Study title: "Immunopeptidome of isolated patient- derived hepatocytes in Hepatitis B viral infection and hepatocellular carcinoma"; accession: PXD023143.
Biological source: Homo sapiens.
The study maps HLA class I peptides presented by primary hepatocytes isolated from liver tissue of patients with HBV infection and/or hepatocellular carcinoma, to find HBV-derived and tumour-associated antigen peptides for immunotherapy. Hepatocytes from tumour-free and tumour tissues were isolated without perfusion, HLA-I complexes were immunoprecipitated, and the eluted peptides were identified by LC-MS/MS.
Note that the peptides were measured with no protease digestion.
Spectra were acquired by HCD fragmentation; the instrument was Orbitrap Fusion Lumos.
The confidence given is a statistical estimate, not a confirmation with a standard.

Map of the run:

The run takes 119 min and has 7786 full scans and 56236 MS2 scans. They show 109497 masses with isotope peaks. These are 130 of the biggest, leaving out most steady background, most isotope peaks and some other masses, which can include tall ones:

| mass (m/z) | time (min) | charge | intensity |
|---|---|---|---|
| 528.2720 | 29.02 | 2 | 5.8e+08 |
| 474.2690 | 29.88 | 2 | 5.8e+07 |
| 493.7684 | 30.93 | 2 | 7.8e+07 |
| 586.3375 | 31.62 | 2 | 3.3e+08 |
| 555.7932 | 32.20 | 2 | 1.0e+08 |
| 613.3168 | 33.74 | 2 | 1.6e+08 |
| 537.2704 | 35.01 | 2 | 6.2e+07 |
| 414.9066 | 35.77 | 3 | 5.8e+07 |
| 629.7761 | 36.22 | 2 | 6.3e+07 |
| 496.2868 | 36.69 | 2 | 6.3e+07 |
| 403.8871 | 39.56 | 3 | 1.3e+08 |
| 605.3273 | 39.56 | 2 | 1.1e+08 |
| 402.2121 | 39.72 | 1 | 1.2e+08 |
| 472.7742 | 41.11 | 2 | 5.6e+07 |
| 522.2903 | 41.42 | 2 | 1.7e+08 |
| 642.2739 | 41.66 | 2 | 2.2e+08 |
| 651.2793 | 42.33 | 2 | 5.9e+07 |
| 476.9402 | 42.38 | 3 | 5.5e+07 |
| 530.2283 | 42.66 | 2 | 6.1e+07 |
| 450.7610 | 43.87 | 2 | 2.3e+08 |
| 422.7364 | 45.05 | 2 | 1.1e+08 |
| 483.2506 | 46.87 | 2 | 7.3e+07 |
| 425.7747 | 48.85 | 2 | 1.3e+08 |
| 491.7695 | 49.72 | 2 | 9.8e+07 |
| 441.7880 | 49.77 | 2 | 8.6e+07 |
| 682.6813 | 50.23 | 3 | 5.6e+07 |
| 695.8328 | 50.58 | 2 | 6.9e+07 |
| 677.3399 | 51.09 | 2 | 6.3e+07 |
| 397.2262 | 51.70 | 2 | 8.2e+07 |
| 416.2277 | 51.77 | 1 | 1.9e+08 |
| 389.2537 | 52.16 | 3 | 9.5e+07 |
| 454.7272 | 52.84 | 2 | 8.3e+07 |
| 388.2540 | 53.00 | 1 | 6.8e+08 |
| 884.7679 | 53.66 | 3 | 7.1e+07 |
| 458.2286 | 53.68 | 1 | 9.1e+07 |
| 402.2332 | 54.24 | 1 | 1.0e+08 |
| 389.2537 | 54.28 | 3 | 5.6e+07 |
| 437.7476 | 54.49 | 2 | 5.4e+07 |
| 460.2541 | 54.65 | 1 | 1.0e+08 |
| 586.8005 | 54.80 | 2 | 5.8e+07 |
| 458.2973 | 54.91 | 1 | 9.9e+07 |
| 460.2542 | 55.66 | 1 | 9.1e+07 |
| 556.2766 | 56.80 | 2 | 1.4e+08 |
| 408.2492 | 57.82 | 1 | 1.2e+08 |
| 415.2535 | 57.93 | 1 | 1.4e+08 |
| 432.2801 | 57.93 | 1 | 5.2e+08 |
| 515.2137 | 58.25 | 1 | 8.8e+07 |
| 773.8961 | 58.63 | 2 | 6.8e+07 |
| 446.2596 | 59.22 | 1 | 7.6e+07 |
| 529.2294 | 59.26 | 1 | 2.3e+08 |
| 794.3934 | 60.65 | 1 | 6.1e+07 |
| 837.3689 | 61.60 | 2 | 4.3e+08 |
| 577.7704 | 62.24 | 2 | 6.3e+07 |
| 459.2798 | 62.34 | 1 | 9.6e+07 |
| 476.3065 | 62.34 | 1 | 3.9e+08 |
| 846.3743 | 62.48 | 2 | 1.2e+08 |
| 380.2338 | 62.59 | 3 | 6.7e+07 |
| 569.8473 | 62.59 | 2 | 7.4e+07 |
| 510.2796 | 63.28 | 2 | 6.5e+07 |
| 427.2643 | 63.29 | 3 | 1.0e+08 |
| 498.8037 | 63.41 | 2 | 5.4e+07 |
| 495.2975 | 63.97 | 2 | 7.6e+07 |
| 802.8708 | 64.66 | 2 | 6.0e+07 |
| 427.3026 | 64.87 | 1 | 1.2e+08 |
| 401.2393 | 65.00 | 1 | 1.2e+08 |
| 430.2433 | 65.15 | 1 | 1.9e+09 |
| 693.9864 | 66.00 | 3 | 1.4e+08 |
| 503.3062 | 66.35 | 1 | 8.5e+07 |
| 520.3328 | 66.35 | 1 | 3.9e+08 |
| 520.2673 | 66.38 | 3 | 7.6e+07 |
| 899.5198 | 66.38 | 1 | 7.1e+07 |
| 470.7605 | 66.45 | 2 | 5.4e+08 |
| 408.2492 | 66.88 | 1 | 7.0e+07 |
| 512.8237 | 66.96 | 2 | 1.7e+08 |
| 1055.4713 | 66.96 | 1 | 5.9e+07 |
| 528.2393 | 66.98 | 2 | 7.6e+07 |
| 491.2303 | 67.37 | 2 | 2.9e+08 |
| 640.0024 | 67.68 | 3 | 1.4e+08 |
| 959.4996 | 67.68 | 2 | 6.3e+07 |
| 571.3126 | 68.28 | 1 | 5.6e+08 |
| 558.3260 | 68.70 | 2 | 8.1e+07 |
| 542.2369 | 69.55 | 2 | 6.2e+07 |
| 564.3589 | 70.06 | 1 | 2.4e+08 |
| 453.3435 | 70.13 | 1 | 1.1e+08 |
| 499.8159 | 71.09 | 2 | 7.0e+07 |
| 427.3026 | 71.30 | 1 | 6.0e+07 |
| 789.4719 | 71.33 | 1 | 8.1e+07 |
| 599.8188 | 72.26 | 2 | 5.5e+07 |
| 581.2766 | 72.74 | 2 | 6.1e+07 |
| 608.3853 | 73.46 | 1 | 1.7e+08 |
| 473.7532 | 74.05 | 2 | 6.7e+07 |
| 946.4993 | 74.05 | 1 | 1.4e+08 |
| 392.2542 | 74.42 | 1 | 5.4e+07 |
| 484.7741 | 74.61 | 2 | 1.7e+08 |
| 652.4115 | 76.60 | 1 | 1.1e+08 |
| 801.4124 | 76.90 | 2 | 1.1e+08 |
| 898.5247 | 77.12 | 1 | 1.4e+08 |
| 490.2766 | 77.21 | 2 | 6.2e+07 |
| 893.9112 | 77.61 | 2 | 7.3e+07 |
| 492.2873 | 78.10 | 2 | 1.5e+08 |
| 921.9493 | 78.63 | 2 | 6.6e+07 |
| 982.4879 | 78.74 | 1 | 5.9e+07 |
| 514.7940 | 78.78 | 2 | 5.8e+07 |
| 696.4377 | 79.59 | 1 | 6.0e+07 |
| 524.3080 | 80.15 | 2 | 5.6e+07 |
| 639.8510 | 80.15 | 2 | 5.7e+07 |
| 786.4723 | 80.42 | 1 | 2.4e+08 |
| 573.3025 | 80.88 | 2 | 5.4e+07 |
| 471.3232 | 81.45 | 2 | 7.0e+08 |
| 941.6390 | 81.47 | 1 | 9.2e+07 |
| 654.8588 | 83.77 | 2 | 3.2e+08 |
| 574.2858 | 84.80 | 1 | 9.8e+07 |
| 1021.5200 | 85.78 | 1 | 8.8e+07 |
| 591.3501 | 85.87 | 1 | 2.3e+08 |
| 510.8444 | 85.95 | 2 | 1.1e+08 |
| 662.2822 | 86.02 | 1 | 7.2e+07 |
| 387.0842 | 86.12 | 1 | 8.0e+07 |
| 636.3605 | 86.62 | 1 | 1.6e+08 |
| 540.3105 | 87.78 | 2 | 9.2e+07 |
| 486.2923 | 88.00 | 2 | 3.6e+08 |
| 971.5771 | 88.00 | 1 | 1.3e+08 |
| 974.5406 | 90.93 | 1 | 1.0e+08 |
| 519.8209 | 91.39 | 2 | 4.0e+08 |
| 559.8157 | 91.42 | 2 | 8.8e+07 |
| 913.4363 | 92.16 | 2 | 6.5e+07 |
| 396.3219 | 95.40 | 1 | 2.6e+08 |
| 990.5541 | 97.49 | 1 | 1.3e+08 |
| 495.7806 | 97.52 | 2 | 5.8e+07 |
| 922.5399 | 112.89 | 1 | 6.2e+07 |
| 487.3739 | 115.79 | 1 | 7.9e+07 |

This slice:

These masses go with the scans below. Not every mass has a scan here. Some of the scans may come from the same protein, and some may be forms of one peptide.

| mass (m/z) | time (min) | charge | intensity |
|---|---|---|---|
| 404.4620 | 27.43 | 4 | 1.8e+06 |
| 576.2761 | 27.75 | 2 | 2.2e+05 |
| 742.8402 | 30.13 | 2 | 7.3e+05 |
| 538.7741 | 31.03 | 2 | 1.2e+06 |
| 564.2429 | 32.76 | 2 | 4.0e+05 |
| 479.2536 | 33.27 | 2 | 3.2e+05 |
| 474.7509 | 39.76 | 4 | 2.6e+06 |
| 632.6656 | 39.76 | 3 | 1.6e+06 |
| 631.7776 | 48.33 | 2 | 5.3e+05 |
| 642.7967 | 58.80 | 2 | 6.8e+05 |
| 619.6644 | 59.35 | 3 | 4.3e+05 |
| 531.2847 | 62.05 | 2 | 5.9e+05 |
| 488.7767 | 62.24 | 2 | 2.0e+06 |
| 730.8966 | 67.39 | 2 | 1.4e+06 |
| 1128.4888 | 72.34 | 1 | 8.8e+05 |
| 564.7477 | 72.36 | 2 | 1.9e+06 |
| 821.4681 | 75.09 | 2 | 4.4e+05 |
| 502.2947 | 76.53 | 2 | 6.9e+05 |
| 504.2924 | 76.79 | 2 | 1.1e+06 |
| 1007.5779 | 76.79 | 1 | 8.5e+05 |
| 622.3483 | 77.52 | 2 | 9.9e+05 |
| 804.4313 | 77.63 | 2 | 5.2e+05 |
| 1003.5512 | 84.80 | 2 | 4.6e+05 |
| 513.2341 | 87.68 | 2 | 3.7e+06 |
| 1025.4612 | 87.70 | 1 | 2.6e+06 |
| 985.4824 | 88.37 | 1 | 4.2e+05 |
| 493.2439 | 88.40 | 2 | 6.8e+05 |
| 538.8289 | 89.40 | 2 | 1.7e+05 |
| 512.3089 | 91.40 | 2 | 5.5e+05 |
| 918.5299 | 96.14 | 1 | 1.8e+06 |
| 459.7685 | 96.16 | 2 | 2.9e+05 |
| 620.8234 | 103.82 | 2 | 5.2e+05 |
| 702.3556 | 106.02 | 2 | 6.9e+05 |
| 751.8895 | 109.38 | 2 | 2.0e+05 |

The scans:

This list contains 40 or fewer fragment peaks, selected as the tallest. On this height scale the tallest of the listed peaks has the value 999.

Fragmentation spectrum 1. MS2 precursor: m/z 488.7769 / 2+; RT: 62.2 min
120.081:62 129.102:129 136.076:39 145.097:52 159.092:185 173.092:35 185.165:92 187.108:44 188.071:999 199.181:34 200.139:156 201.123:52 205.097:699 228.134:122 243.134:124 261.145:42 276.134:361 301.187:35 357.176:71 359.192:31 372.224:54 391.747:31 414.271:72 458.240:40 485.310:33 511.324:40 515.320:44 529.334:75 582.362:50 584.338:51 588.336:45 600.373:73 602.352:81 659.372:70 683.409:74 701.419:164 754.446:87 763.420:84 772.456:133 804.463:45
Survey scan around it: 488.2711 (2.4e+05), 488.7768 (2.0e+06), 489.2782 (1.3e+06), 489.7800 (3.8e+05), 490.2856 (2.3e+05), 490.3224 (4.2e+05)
Assignment: TAKITSVAW
Confidence: almost certain, 99%
Could also be: nothing close
Peak annotations:
145.097 → a2
159.092 → imm. W
173.092 → b2
187.108 → SV internal
200.139 → AK internal
205.097 → y1
276.134 → y2
301.187 → b3
359.192 → TSVA internal
414.271 → b4
515.320 → b5
584.338 → b6-18
602.352 → b6
683.409 → b7-18
701.419 → b7
754.446 → b8-18
772.456 → b8
804.463 → y7

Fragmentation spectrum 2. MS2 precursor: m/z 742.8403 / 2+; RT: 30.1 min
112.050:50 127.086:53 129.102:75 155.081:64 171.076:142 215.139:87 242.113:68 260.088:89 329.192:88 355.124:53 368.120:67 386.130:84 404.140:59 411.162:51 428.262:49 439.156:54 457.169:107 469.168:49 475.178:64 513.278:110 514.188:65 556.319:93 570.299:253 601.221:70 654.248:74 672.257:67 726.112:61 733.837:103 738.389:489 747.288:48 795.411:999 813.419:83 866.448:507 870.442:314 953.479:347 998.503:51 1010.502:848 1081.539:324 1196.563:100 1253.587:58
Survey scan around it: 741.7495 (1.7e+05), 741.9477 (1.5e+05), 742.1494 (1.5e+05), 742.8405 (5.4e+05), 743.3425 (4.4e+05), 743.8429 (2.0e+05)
Assignment: EGADNQGAGEQGRPV
Confidence: highly likely, 90%
Could also be: nothing close
Peak annotations:
215.139 → y2
355.124 → b4-18
428.262 → y4
469.168 → b5-18
556.319 → y5
654.248 → b7-18
672.257 → b7
733.837 → precursor-18(2+)
795.411 → y8-18
813.419 → y8
870.442 → y9
998.503 → y10

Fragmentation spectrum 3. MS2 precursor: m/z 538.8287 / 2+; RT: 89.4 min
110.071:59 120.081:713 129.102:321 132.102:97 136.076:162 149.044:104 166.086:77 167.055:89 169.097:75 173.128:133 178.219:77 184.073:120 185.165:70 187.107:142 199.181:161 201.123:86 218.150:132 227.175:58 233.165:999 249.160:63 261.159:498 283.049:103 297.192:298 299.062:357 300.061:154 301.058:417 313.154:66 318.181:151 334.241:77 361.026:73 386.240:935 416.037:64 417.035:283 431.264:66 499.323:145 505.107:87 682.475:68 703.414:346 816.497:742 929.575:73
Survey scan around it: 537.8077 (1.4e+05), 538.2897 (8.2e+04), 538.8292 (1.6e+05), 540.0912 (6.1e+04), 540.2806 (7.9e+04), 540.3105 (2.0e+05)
Assignment: FLLGFIPAKA
Confidence: almost certain, 99%
Could also be: nothing close
Peak annotations:
120.081 → imm. F
169.097 → PA internal
199.181 → LL-28 internal
201.123 → y2-17
218.150 → y2
227.175 → LL internal
233.165 → a2
261.159 → b2
297.192 → PAK internal
318.181 → LGF internal
386.240 → y4
431.264 → b4
499.323 → y5
703.414 → y7
816.497 → y8
929.575 → y9

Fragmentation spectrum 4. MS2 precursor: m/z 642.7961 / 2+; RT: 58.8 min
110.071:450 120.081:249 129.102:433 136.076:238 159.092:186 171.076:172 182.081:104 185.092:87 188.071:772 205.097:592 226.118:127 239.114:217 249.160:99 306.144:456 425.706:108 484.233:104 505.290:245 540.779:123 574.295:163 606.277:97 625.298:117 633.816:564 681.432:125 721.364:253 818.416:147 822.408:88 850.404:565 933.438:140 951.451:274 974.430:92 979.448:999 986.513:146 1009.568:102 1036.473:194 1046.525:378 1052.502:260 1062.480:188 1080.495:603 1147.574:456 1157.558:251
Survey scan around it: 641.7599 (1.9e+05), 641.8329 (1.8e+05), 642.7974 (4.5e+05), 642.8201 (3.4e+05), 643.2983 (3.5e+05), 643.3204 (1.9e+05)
Assignment: TSRTQFEETW
Confidence: almost certain, 99%
Could also be: nothing close
Peak annotations:
120.081 → imm. F
159.092 → imm. W
171.076 → b2-18
205.097 → y1
306.144 → y2
425.706 → b7(2+)
574.295 → b5
721.364 → b6
822.408 → a7
850.404 → b7
951.451 → a8
979.448 → b8
1052.502 → a9
1062.480 → b9-18
1080.495 → b9

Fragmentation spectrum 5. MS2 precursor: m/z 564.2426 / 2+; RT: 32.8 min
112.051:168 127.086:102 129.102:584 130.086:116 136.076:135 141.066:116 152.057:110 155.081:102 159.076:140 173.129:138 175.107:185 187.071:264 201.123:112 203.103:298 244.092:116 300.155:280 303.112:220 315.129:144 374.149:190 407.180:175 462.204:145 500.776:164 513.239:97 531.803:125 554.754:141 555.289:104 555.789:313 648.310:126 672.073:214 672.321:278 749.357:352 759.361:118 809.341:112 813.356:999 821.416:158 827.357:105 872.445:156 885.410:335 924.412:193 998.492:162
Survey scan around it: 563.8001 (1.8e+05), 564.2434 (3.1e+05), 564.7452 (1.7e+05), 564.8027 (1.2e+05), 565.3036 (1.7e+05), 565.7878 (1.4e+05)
Assignment: ADQPDNIAHM(ox)
Confidence: highly likely, 90%
Could also be: nothing close
Peak annotations:
159.076 → a2
187.071 → b2
303.112 → y2
315.129 → b3
374.149 → y3
407.180 → y7(2+)
462.204 → y8-18(2+)
648.310 → PDNIAH internal
749.357 → y7-64
813.356 → y7

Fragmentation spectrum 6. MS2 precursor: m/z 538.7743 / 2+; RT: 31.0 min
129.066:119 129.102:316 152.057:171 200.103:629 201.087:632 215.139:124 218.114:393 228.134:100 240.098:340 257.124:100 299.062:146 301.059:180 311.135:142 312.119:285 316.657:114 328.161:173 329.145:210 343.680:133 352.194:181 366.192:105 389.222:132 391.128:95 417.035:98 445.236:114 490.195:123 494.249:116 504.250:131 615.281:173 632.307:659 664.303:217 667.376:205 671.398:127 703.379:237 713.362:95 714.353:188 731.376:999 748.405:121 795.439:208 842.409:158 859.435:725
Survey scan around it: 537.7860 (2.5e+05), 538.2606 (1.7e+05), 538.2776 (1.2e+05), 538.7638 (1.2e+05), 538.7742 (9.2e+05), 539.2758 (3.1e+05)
Assignment: KIM(ox)DQVQQA
Confidence: almost certain, 99%
Could also be: nothing close
Peak annotations:
200.103 → y2-18
201.087 → y2-17
218.114 → y2
228.134 → QV internal
257.124 → QQ internal
316.657 → b5(2+)
328.161 → y3-18
329.145 → y3-17
366.192 → b6(2+)
389.222 → b3
391.128 → M(ox)DQ internal
445.236 → y4
490.195 → M(ox)DQV internal
494.249 → b8(2+)
504.250 → b4
615.281 → b5-17
632.307 → b5
667.376 → b6-64
703.379 → a6
713.362 → b6-18
714.353 → b6-17
731.376 → b6
795.439 → b7-64
842.409 → b7-17
859.435 → b7

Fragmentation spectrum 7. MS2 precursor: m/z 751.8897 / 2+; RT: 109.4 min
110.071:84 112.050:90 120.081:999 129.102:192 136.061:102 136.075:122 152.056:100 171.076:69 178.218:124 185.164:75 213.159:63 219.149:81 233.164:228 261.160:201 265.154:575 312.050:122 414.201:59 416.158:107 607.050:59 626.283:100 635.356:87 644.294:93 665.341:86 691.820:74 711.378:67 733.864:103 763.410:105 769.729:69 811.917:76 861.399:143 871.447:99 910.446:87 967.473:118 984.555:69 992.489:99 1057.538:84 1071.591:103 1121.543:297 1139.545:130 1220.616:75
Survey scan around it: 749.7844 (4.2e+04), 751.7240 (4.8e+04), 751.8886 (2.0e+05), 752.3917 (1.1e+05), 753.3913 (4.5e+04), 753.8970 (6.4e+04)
Assignment: FLFGGLAGM(ox)GATVFV
Confidence: almost certain, 99%
Could also be: nothing close
Peak annotations:
120.081 → imm. F
233.164 → a2
261.160 → b2
265.154 → y2
635.356 → b6
763.410 → b8
910.446 → b9
967.473 → b10
1121.543 → b12-18
1139.545 → b12
1220.616 → b13-18

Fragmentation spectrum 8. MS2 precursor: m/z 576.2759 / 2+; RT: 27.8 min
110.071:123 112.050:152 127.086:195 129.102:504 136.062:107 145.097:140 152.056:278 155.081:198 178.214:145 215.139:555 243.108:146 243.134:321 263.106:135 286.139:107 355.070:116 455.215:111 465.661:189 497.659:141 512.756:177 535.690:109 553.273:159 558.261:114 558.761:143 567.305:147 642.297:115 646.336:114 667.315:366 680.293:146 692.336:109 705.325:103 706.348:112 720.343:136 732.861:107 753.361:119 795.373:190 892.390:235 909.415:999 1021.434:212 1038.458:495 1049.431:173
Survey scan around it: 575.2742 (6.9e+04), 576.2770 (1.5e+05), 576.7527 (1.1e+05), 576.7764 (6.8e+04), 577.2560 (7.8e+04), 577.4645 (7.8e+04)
Assignment: IENQNSRQY
Confidence: almost certain, 98%
Could also be: nothing close
Peak annotations:
215.139 → a2
243.108 → NQ internal
243.134 → b2
455.215 → y7(2+)
553.273 → y4
667.315 → y5
795.373 → y6
892.390 → y7-17
909.415 → y7
1021.434 → y8-17
1038.458 → y8

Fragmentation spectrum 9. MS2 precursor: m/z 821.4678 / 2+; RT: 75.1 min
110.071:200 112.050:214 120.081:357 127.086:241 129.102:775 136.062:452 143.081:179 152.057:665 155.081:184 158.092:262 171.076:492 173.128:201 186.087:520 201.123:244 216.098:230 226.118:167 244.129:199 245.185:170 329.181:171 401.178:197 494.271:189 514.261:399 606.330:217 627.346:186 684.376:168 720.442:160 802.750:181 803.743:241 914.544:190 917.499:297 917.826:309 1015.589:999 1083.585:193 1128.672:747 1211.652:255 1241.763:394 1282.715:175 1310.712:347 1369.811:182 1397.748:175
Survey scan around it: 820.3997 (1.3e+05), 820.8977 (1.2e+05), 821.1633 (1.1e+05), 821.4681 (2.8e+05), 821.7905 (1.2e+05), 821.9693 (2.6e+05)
Assignment: NASQLITQRAQVSLL
Confidence: almost certain, 99%
Could also be: nothing close
Peak annotations:
158.092 → a2
173.128 → SL-28 internal
186.087 → b2
201.123 → SL internal
216.098 → SQ internal
245.185 → y2
329.181 → SQL internal
401.178 → b4
514.261 → b5
606.330 → b11(2+)
627.346 → b6
914.544 → y8
1015.589 → y9
1083.585 → b10
1128.672 → y10
1211.652 → b11
1241.763 → y11
1282.715 → a12
1310.712 → b12
1369.811 → y12
1397.748 → b13

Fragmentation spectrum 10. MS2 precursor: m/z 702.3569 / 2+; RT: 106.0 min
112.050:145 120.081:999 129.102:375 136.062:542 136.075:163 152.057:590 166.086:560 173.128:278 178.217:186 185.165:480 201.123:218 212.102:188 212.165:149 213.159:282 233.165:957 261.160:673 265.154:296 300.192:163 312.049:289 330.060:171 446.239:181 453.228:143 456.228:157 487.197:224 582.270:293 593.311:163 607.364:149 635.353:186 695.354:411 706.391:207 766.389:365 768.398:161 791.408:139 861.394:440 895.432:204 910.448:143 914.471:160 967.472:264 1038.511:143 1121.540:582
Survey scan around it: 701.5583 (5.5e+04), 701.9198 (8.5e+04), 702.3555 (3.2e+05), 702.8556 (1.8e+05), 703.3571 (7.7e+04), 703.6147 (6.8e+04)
Compared with scan 7, this peptide measures about 99.07 Da lighter. Recurring here: scan 7's b2, b6, b9 and b10. Moved by the same mass: that scan's y2 to 166.086 (y1 here).
Assignment: FLFGGLAGM(ox)GATVF
Confidence: almost certain, 99%
Could also be: nothing close
Peak annotations:
120.081 → imm. F
166.086 → y1
173.128 → TV-28 internal
201.123 → TV internal
233.165 → a2
261.160 → b2
265.154 → y2
607.364 → a6
635.353 → b6
706.391 → b7
910.448 → b9
967.472 → b10
1038.511 → b11
1121.540 → b12-18

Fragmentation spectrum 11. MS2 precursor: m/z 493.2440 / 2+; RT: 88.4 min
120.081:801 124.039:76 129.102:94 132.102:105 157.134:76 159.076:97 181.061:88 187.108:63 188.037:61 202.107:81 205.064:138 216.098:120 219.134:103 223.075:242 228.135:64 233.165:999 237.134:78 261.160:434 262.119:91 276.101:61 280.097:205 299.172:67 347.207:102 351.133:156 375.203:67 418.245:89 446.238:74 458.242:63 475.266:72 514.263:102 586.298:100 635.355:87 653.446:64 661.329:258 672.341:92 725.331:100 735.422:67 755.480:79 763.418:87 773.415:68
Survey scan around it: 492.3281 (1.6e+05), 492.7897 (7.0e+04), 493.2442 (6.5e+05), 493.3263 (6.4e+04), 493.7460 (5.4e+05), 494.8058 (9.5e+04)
Relative to scan 7, the neutral mass is about 517.29 Da lighter. The peaks in common include scan 7's b2, b6 and b8.
Assignment: FLFGGLAGM(ox)G
Confidence: highly likely, 90%
Could also be: nothing close
Peak annotations:
120.081 → imm. F
159.076 → y2-64
205.064 → y2-18
216.098 → y3-64
223.075 → y2
228.135 → GGL internal
233.165 → a2
261.160 → b2
262.119 → FGG internal
276.101 → AGM(ox) internal
280.097 → y3
299.172 → GGLA internal
351.133 → y4
375.203 → LFGG internal
514.263 → y7-64
635.355 → b6
661.329 → y8-64
725.331 → y8
735.422 → a8
763.418 → b8

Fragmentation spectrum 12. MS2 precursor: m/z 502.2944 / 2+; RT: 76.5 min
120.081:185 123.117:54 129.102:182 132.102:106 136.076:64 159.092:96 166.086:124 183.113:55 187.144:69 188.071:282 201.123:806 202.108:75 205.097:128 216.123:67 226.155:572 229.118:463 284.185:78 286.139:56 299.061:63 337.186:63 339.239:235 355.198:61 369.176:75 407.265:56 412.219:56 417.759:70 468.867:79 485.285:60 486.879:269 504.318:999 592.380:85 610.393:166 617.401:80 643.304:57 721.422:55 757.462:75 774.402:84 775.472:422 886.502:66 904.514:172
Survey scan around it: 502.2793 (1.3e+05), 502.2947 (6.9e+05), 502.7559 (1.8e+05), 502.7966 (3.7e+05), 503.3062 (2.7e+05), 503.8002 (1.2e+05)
Assignment: VEGTIPKLF
Confidence: almost certain, 99%
Could also be: nothing close
Peak annotations:
120.081 → imm. F
166.086 → y1
201.123 → a2
226.155 → PK internal
229.118 → b2
286.139 → b3
339.239 → IPK internal
369.176 → b4-18
407.265 → y3
504.318 → y4
617.401 → y5
757.462 → y7-18
775.472 → y7
886.502 → y8-18
904.514 → y8

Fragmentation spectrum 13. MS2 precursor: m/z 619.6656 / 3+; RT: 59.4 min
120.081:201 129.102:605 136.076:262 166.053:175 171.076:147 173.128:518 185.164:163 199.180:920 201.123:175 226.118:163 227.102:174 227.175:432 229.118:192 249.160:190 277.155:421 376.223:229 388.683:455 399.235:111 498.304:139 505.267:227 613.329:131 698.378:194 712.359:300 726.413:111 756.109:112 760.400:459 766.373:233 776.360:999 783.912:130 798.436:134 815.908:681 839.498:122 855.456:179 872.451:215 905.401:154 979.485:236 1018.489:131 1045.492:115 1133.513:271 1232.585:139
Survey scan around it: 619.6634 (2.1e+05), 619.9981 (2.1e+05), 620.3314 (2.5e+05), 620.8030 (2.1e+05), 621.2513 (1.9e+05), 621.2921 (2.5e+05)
Assignment: ILVGNKVDLEPEREVM(ox)
Confidence: almost certain, 99%
Could also be: nothing close
Peak annotations:
166.053 → y1
199.180 → a2
201.123 → y2-64
227.102 → EP internal
227.175 → b2
229.118 → DL internal
388.683 → y6(2+)
399.235 → VGNK internal
712.359 → y6-64
766.373 → y13(2+)
776.360 → y6
783.912 → y14-64(2+)
815.908 → y14(2+)
839.498 → b8
872.451 → y15(2+)
905.401 → y7
1018.489 → y8
1133.513 → y9
1232.585 → y10

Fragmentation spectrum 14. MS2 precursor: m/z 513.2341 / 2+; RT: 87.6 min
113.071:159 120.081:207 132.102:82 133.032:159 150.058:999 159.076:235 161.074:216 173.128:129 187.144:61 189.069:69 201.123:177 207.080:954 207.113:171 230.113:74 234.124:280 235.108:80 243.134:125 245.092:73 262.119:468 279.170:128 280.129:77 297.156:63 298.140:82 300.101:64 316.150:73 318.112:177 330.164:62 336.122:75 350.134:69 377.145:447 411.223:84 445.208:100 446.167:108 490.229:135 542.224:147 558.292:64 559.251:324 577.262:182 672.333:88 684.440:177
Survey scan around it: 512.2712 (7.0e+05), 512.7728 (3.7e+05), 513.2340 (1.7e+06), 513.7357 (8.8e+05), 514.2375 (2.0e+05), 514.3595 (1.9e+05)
Assignment: NFDLSIEGM
Confidence: almost certain, 99%
Could also be: nothing close
Peak annotations:
120.081 → imm. F
150.058 → y1
173.128 → LS-28 internal
189.069 → y2-18
201.123 → LS internal
207.080 → y2
234.124 → a2
243.134 → IE internal
245.092 → b2-17
262.119 → b2
298.140 → DLS-18 internal
316.150 → DLS internal
318.112 → y3-18
330.164 → SIE internal
336.122 → y3
377.145 → b3
490.229 → b4
559.251 → b5-18
577.262 → b5
672.333 → b6-18

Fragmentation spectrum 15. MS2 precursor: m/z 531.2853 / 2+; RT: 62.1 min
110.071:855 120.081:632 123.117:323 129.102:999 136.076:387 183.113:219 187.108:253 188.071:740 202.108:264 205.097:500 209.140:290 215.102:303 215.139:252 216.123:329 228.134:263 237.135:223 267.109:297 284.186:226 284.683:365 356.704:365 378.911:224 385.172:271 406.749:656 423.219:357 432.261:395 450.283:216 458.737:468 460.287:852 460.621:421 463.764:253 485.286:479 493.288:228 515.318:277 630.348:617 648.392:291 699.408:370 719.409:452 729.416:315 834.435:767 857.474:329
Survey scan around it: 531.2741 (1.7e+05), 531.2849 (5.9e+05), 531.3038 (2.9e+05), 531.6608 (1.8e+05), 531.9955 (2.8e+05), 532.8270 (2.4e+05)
Assignment: GAVDSTVKVW
Confidence: highly likely, 90%
Could also be: nothing close
Peak annotations:
205.097 → y1
228.134 → b3
432.261 → y3
719.409 → y6
834.435 → y7
857.474 → b9

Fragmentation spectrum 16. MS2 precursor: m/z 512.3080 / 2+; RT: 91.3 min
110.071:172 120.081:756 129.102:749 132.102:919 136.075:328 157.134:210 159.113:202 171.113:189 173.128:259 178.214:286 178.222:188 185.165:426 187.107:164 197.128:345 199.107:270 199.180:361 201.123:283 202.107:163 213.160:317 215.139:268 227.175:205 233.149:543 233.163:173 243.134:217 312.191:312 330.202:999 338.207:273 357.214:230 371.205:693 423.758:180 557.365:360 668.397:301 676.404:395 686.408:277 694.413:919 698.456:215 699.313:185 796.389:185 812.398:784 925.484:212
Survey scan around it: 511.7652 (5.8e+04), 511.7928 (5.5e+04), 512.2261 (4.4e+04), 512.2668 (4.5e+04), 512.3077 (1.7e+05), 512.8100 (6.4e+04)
Assignment: (pyro)-QLLEKVPTL
Confidence: almost certain, 99%
Could also be: nothing close
Peak annotations:
132.102 → y1
171.113 → PT-28 internal
197.128 → a2
199.107 → PT internal
199.180 → LL-28 internal
215.139 → y2-18
227.175 → LL internal
233.149 → y2
243.134 → LE internal
312.191 → y3-18
330.202 → y3
338.207 → b3
357.214 → EKV internal
557.365 → y5
668.397 → y6-18
676.404 → b6-18
686.408 → y6
694.413 → b6

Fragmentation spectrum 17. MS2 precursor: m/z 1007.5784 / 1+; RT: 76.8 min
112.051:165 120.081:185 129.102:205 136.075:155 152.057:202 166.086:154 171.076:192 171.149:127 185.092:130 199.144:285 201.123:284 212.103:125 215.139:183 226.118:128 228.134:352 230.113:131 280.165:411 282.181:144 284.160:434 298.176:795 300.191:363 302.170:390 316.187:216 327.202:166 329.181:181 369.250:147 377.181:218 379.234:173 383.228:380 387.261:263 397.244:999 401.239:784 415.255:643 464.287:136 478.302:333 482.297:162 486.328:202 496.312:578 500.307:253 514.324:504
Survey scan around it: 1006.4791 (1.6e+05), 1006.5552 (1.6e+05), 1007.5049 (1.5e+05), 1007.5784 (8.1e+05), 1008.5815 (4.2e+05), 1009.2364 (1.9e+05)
Assignment: ITTVVVQTF
Confidence: almost certain, 99%
Could also be: nothing close
Peak annotations:
120.081 → imm. F
166.086 → y1
215.139 → b2
282.181 → TVV-18 internal
284.160 → TTV-18 internal
300.191 → TVV internal
302.170 → TTV internal
316.187 → b3
327.202 → VVQ internal
329.181 → VQT internal
377.181 → y3-18
387.261 → a4
397.244 → b4-18
401.239 → TTVV internal
415.255 → b4
486.328 → a5
496.312 → b5-18
514.324 → b5

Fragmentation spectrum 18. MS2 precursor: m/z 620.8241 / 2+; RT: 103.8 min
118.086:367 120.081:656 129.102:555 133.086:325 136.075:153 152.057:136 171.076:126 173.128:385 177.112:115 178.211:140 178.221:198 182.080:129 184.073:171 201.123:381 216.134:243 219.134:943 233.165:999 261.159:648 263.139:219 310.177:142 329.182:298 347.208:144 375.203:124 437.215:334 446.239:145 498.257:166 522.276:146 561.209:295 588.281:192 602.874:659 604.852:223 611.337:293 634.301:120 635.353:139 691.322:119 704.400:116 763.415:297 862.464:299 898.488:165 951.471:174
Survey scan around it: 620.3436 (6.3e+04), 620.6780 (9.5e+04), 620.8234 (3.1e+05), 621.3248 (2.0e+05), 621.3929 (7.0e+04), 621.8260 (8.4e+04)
Compared with scan 11, the neutral mass is about 255.16 Da heavier. Recurring here: that scan's b2, b6 and b8.
Assignment: FLFGGLAGMGATV
Confidence: almost certain, 99%
Could also be: nothing close
Peak annotations:
118.086 → y1
120.081 → imm. F
201.123 → y2-18
219.134 → y2
233.165 → a2
261.159 → b2
329.182 → y4-18
375.203 → LFGG internal
522.276 → b5
588.281 → y7-18
635.353 → b6
763.415 → b8
951.471 → b10
Probably co-isolated: SLDKFLASVSTVLTSKY, charge 3, m/z 620.34; its peaks: y1 182.080, y2 310.177, y4 498.257, y5 611.337, b6 704.400, b8 862.464, y8 898.488

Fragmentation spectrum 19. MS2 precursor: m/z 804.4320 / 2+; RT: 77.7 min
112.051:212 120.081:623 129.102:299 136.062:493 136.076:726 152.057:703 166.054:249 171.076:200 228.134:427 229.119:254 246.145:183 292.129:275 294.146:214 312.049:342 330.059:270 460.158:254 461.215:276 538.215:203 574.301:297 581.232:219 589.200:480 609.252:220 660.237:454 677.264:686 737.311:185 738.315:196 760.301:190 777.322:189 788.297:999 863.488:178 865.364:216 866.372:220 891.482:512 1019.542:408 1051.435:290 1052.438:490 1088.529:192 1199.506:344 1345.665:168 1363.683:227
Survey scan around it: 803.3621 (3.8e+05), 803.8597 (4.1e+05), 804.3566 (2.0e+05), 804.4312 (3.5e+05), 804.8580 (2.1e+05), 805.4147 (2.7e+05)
Assignment: FFNRIGGVQQDTIL
Confidence: highly likely, 90%
Could also be: nothing close
Peak annotations:
120.081 → imm. F
574.301 → b10(2+)
863.488 → a8
891.482 → b8
1019.542 → b9
1345.665 → b12-18
1363.683 → b12

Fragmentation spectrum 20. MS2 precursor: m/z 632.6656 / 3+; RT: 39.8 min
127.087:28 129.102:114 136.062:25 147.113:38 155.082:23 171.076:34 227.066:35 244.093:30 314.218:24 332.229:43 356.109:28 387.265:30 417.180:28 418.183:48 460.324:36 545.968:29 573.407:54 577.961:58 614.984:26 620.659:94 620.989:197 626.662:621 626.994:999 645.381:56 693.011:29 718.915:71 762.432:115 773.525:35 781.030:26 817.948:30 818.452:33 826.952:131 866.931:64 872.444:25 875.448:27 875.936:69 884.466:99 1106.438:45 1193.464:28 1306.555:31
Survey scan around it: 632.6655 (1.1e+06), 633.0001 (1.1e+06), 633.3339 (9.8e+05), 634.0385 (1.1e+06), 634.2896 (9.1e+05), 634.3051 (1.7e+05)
Assignment: QDESFTRGSDSLIKGKK
Confidence: almost certain, 99%
Could also be: nothing close
Peak annotations:
129.102 → y1-18
147.113 → y1
227.066 → b2-17
244.093 → b2
314.218 → y3-18
332.229 → y3
356.109 → b3-17
387.265 → y7(2+)
460.324 → y4
573.407 → y5
626.662 → precursor-18(3+)
626.994 → precursor-17(3+)
645.381 → y12(2+)
718.915 → y13(2+)
762.432 → y14(2+)
773.525 → y7
817.948 → y15-18(2+)
818.452 → y15-18(2+) 13C
826.952 → y15(2+)
866.931 → b16-17(2+)
875.448 → b16(2+)
884.466 → y16(2+)
1106.438 → b10-17
1193.464 → b11-17
1306.555 → b12-17

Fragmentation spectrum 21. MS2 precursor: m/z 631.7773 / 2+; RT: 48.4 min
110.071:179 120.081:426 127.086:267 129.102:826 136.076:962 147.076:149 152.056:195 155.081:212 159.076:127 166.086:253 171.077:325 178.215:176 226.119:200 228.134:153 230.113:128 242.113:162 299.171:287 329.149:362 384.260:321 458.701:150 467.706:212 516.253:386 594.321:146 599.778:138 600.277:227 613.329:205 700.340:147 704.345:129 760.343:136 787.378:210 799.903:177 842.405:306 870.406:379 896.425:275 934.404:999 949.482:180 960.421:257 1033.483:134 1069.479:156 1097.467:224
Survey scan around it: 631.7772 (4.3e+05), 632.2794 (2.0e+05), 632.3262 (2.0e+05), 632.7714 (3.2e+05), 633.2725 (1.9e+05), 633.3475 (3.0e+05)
Assignment: SSQGRPSSM(ox)YF
Confidence: almost certain, 99%
Could also be: nothing close
Peak annotations:
120.081 → imm. F
136.076 → imm. Y
147.076 → a2
166.086 → y1
329.149 → y2
458.701 → b9-18(2+)
467.706 → b9(2+)
516.253 → b5
599.778 → precursor-64(2+)
700.340 → b7
870.406 → b9-64
896.425 → y8-64
934.404 → b9
960.421 → y8
1069.479 → a10
1097.467 → b10

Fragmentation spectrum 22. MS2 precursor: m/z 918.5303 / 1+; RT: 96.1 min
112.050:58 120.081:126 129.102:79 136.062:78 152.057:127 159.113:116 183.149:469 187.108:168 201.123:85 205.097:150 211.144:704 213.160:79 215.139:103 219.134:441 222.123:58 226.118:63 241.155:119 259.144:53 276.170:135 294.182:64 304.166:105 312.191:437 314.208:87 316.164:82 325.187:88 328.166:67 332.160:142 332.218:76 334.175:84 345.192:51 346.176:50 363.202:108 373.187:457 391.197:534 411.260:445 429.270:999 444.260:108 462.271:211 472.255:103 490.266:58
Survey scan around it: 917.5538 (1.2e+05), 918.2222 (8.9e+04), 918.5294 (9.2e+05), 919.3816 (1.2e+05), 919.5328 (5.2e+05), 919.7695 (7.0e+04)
Assignment: SVFGVPLTV
Confidence: highly likely, 95%
Could also be: nothing close
Peak annotations:
120.081 → imm. F
159.113 → a2
183.149 → PL-28 internal
187.108 → b2
201.123 → y2-18
205.097 → FG internal
211.144 → PL internal
215.139 → LT internal
219.134 → y2
294.182 → PLT-18 internal
304.166 → VFG internal
312.191 → PLT internal
314.208 → y3-18
332.218 → y3
334.175 → b3
363.202 → a4
373.187 → b4-18
391.197 → b4
411.260 → y4-18
429.270 → y4
462.271 → a5
472.255 → b5-18
490.266 → b5

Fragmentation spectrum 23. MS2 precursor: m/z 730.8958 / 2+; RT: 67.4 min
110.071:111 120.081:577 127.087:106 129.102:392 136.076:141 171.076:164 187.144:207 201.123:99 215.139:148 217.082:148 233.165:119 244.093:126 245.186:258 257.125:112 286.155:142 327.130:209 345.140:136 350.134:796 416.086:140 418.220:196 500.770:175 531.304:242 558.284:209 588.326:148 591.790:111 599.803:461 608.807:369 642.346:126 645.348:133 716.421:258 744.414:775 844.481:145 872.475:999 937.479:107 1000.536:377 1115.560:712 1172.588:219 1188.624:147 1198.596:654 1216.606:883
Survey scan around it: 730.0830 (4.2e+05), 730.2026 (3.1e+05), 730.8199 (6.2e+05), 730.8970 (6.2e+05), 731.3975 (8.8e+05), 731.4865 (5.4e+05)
Compared with scan 19, this peptide measures about 147.07 Da lighter. Moved by the same mass, divided by the ion's charge: that scan's b8 to 744.414 (b7 here), b9 to 872.475 (b8 here), b10(2+) to 500.770 (b9(2+) here), b12 to 1216.606 (b11 here).
Assignment: FNRIGGVQQDTIL
Confidence: almost certain, 99%
Could also be: nothing close
Peak annotations:
120.081 → imm. F
187.144 → TI-28 internal
215.139 → TI internal
217.082 → DT internal
244.093 → QD internal
245.186 → y2
257.125 → QQ internal
327.130 → QDT-18 internal
345.140 → QDT internal
418.220 → b3
500.770 → b9(2+)
531.304 → b4
558.284 → b10(2+)
588.326 → b5
599.803 → b11-18(2+)
608.807 → b11(2+)
645.348 → b6
716.421 → a7
744.414 → b7
844.481 → a8
872.475 → b8
1000.536 → b9
1115.560 → b10
1198.596 → b11-18
1216.606 → b11

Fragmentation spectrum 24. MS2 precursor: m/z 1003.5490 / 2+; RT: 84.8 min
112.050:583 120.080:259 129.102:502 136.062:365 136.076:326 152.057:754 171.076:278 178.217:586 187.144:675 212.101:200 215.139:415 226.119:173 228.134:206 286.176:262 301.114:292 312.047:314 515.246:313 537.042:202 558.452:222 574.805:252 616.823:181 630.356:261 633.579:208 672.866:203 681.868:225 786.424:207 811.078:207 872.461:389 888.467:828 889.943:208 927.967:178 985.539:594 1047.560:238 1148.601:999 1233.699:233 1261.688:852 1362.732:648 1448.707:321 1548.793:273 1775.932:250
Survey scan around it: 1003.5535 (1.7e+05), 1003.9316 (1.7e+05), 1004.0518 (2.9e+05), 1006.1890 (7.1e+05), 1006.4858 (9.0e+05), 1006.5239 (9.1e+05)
Assignment: TIATSQNRIYLTADNLVL
Confidence: almost certain, 99%
Could also be: nothing close
Peak annotations:
136.076 → imm. Y
187.144 → a2
215.139 → b2
228.134 → NL internal
286.176 → b3
301.114 → ADN internal
574.805 → b10(2+)
672.866 → b12-18(2+)
681.868 → b12(2+)
872.461 → b8
888.467 → b16(2+)
985.539 → b9
1148.601 → b10
1233.699 → a11
1261.688 → b11
1362.732 → b12
1548.793 → b14
1775.932 → b16

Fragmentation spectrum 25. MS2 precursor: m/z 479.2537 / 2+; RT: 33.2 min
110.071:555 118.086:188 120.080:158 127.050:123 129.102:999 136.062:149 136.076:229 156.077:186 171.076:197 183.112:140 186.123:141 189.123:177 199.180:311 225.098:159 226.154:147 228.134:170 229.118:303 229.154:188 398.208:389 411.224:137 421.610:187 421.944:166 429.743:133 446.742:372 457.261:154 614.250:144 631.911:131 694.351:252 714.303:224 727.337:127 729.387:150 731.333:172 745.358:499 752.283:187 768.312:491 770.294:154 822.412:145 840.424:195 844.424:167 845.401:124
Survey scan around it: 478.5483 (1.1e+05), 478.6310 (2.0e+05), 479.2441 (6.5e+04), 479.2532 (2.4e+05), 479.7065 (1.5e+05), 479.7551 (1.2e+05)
Assignment: ILSHSSSQV
Confidence: highly likely, 90%
Could also be: nothing close
Peak annotations:
110.071 → imm. H
118.086 → y1
199.180 → a2
228.134 → y2-18
229.118 → y2-17
694.351 → b7-18
714.303 → y7-17
731.333 → y7
822.412 → b8-18
840.424 → b8
844.424 → y8

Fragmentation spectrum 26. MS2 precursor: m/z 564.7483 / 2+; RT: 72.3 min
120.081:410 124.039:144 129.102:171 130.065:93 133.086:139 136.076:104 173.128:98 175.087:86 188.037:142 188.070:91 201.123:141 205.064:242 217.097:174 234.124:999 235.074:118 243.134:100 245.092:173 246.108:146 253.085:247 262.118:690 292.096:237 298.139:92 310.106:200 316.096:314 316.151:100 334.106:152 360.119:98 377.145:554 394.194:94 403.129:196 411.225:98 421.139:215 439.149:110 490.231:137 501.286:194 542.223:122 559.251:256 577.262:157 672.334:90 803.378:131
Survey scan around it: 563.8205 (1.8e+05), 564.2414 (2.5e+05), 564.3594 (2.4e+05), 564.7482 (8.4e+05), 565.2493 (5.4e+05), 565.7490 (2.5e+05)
Against scan 14, this peptide measures about 103.03 Da heavier. Shared peaks include scan 14's b2, b3, b4 and b5. Shifted by that mass: that scan's y1 to 253.085 (y2 here), y2 to 310.106 (y3 here), y3 to 439.149 (y4 here).
Assignment: NFDLSIEGM(ox)S
Confidence: almost certain, 99%
Could also be: nothing close
Peak annotations:
120.081 → imm. F
173.128 → LS-28 internal
201.123 → LS internal
205.064 → GM(ox) internal
234.124 → a2
235.074 → y2-18
243.134 → IE internal
245.092 → b2-17
246.108 → y3-64
253.085 → y2
262.118 → b2
292.096 → y3-18
298.139 → DLS-18 internal
310.106 → y3
316.096 → EGM(ox)-18 internal
316.151 → DLS internal
334.106 → EGM(ox) internal
360.119 → b3-17
377.145 → b3
421.139 → y4-18
439.149 → y4
490.231 → b4
559.251 → b5-18
577.262 → b5
672.334 → b6-18
803.378 → y8-64

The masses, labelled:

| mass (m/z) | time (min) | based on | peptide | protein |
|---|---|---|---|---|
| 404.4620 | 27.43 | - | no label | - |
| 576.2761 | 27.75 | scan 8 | IENQNSRQY | HDAC3 |
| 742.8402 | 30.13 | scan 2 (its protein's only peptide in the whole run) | EGADNQGAGEQGRPV | YBX1 (rests on one peptide) |
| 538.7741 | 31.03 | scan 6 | KIM(ox)DQVQQA | APC |
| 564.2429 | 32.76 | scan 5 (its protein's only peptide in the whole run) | ADQPDNIAHM(ox) | UGT2B4 (or a close relative) (rests on one peptide) |
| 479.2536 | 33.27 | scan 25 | ILSHSSSQV | HTT |
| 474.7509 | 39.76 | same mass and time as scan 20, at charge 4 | QDESFTRGSDSLIKGKK | PHB2 |
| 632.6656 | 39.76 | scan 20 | QDESFTRGSDSLIKGKK | PHB2 |
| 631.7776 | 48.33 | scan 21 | SSQGRPSSM(ox)YF | UPF1 |
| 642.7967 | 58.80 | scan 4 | TSRTQFEETW | HTT |
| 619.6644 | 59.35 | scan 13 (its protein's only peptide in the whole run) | ILVGNKVDLEPEREVM(ox) | RAP2C (rests on one peptide) |
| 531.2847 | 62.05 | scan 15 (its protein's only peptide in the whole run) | GAVDSTVKVW | TRAF7 (rests on one peptide) |
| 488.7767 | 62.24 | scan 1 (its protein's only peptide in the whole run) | TAKITSVAW | GEMIN5 (rests on one peptide) |
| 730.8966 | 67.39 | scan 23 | FNRIGGVQQDTIL | PHB2 |
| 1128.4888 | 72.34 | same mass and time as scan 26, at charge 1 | NFDLSIEGM(ox)S | BPI |
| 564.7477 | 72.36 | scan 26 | NFDLSIEGM(ox)S | BPI |
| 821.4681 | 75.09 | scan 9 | NASQLITQRAQVSLL | PHB2 |
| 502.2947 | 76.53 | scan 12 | VEGTIPKLF | USP7 |
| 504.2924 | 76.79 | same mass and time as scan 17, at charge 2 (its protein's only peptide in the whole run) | ITTVVVQTF | AP4B1 (rests on one peptide) |
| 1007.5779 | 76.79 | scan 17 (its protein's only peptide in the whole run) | ITTVVVQTF | AP4B1 (rests on one peptide) |
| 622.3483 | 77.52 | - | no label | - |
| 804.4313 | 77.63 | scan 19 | FFNRIGGVQQDTIL | PHB2 |
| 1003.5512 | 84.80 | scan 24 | TIATSQNRIYLTADNLVL | PHB2 |
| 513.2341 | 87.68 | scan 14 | NFDLSIEGM | BPI |
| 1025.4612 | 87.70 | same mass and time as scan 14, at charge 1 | NFDLSIEGM | BPI |
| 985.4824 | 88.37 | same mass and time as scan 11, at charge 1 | FLFGGLAGM(ox)G | SLC25A11 |
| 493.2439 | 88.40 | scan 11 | FLFGGLAGM(ox)G | SLC25A11 |
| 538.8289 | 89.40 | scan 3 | FLLGFIPAKA | UPF1 |
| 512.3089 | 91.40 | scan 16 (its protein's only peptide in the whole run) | (pyro)-QLLEKVPTL | PPP1R16B (rests on one peptide) |
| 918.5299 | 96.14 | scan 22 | SVFGVPLTV | DLC1 |
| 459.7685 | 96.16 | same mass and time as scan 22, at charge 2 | SVFGVPLTV | DLC1 |
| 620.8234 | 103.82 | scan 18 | FLFGGLAGMGATV | SLC25A11 |
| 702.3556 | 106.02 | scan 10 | FLFGGLAGM(ox)GATVF | SLC25A11 |
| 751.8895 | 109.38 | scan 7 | FLFGGLAGM(ox)GATVFV | SLC25A11 |

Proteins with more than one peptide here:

- Scans 3 and 21: 2 peptides of Regulator of nonsense transcripts 1 (UPF1, Q92900). These scans cover residues 192-201 and 961-971 of its 1129 residues.
- Scans 4 and 25: 2 peptides of Huntingtin (HTT, P42858). These scans cover residues 529-537 and 2459-2468 of its 3142 residues.
- Scans 7, 10, 11 and 18: 4 peptides of Mitochondrial 2-oxoglutarate/malate carrier protein (SLC25A11, Q02978). These scans cover residues 25-39 of its 314 residues.
- Scans 9, 19, 20, 23 and 24: 5 peptides of Prohibitin-2 (PHB2, Q99623). These scans cover residues 51-64, 149-163, 263-280 and 283-299 of its 299 residues.
- Scans 14 and 26: 2 peptides of Bactericidal permeability-increasing protein (BPI, P17213). These scans cover residues 134-143 of its 487 residues.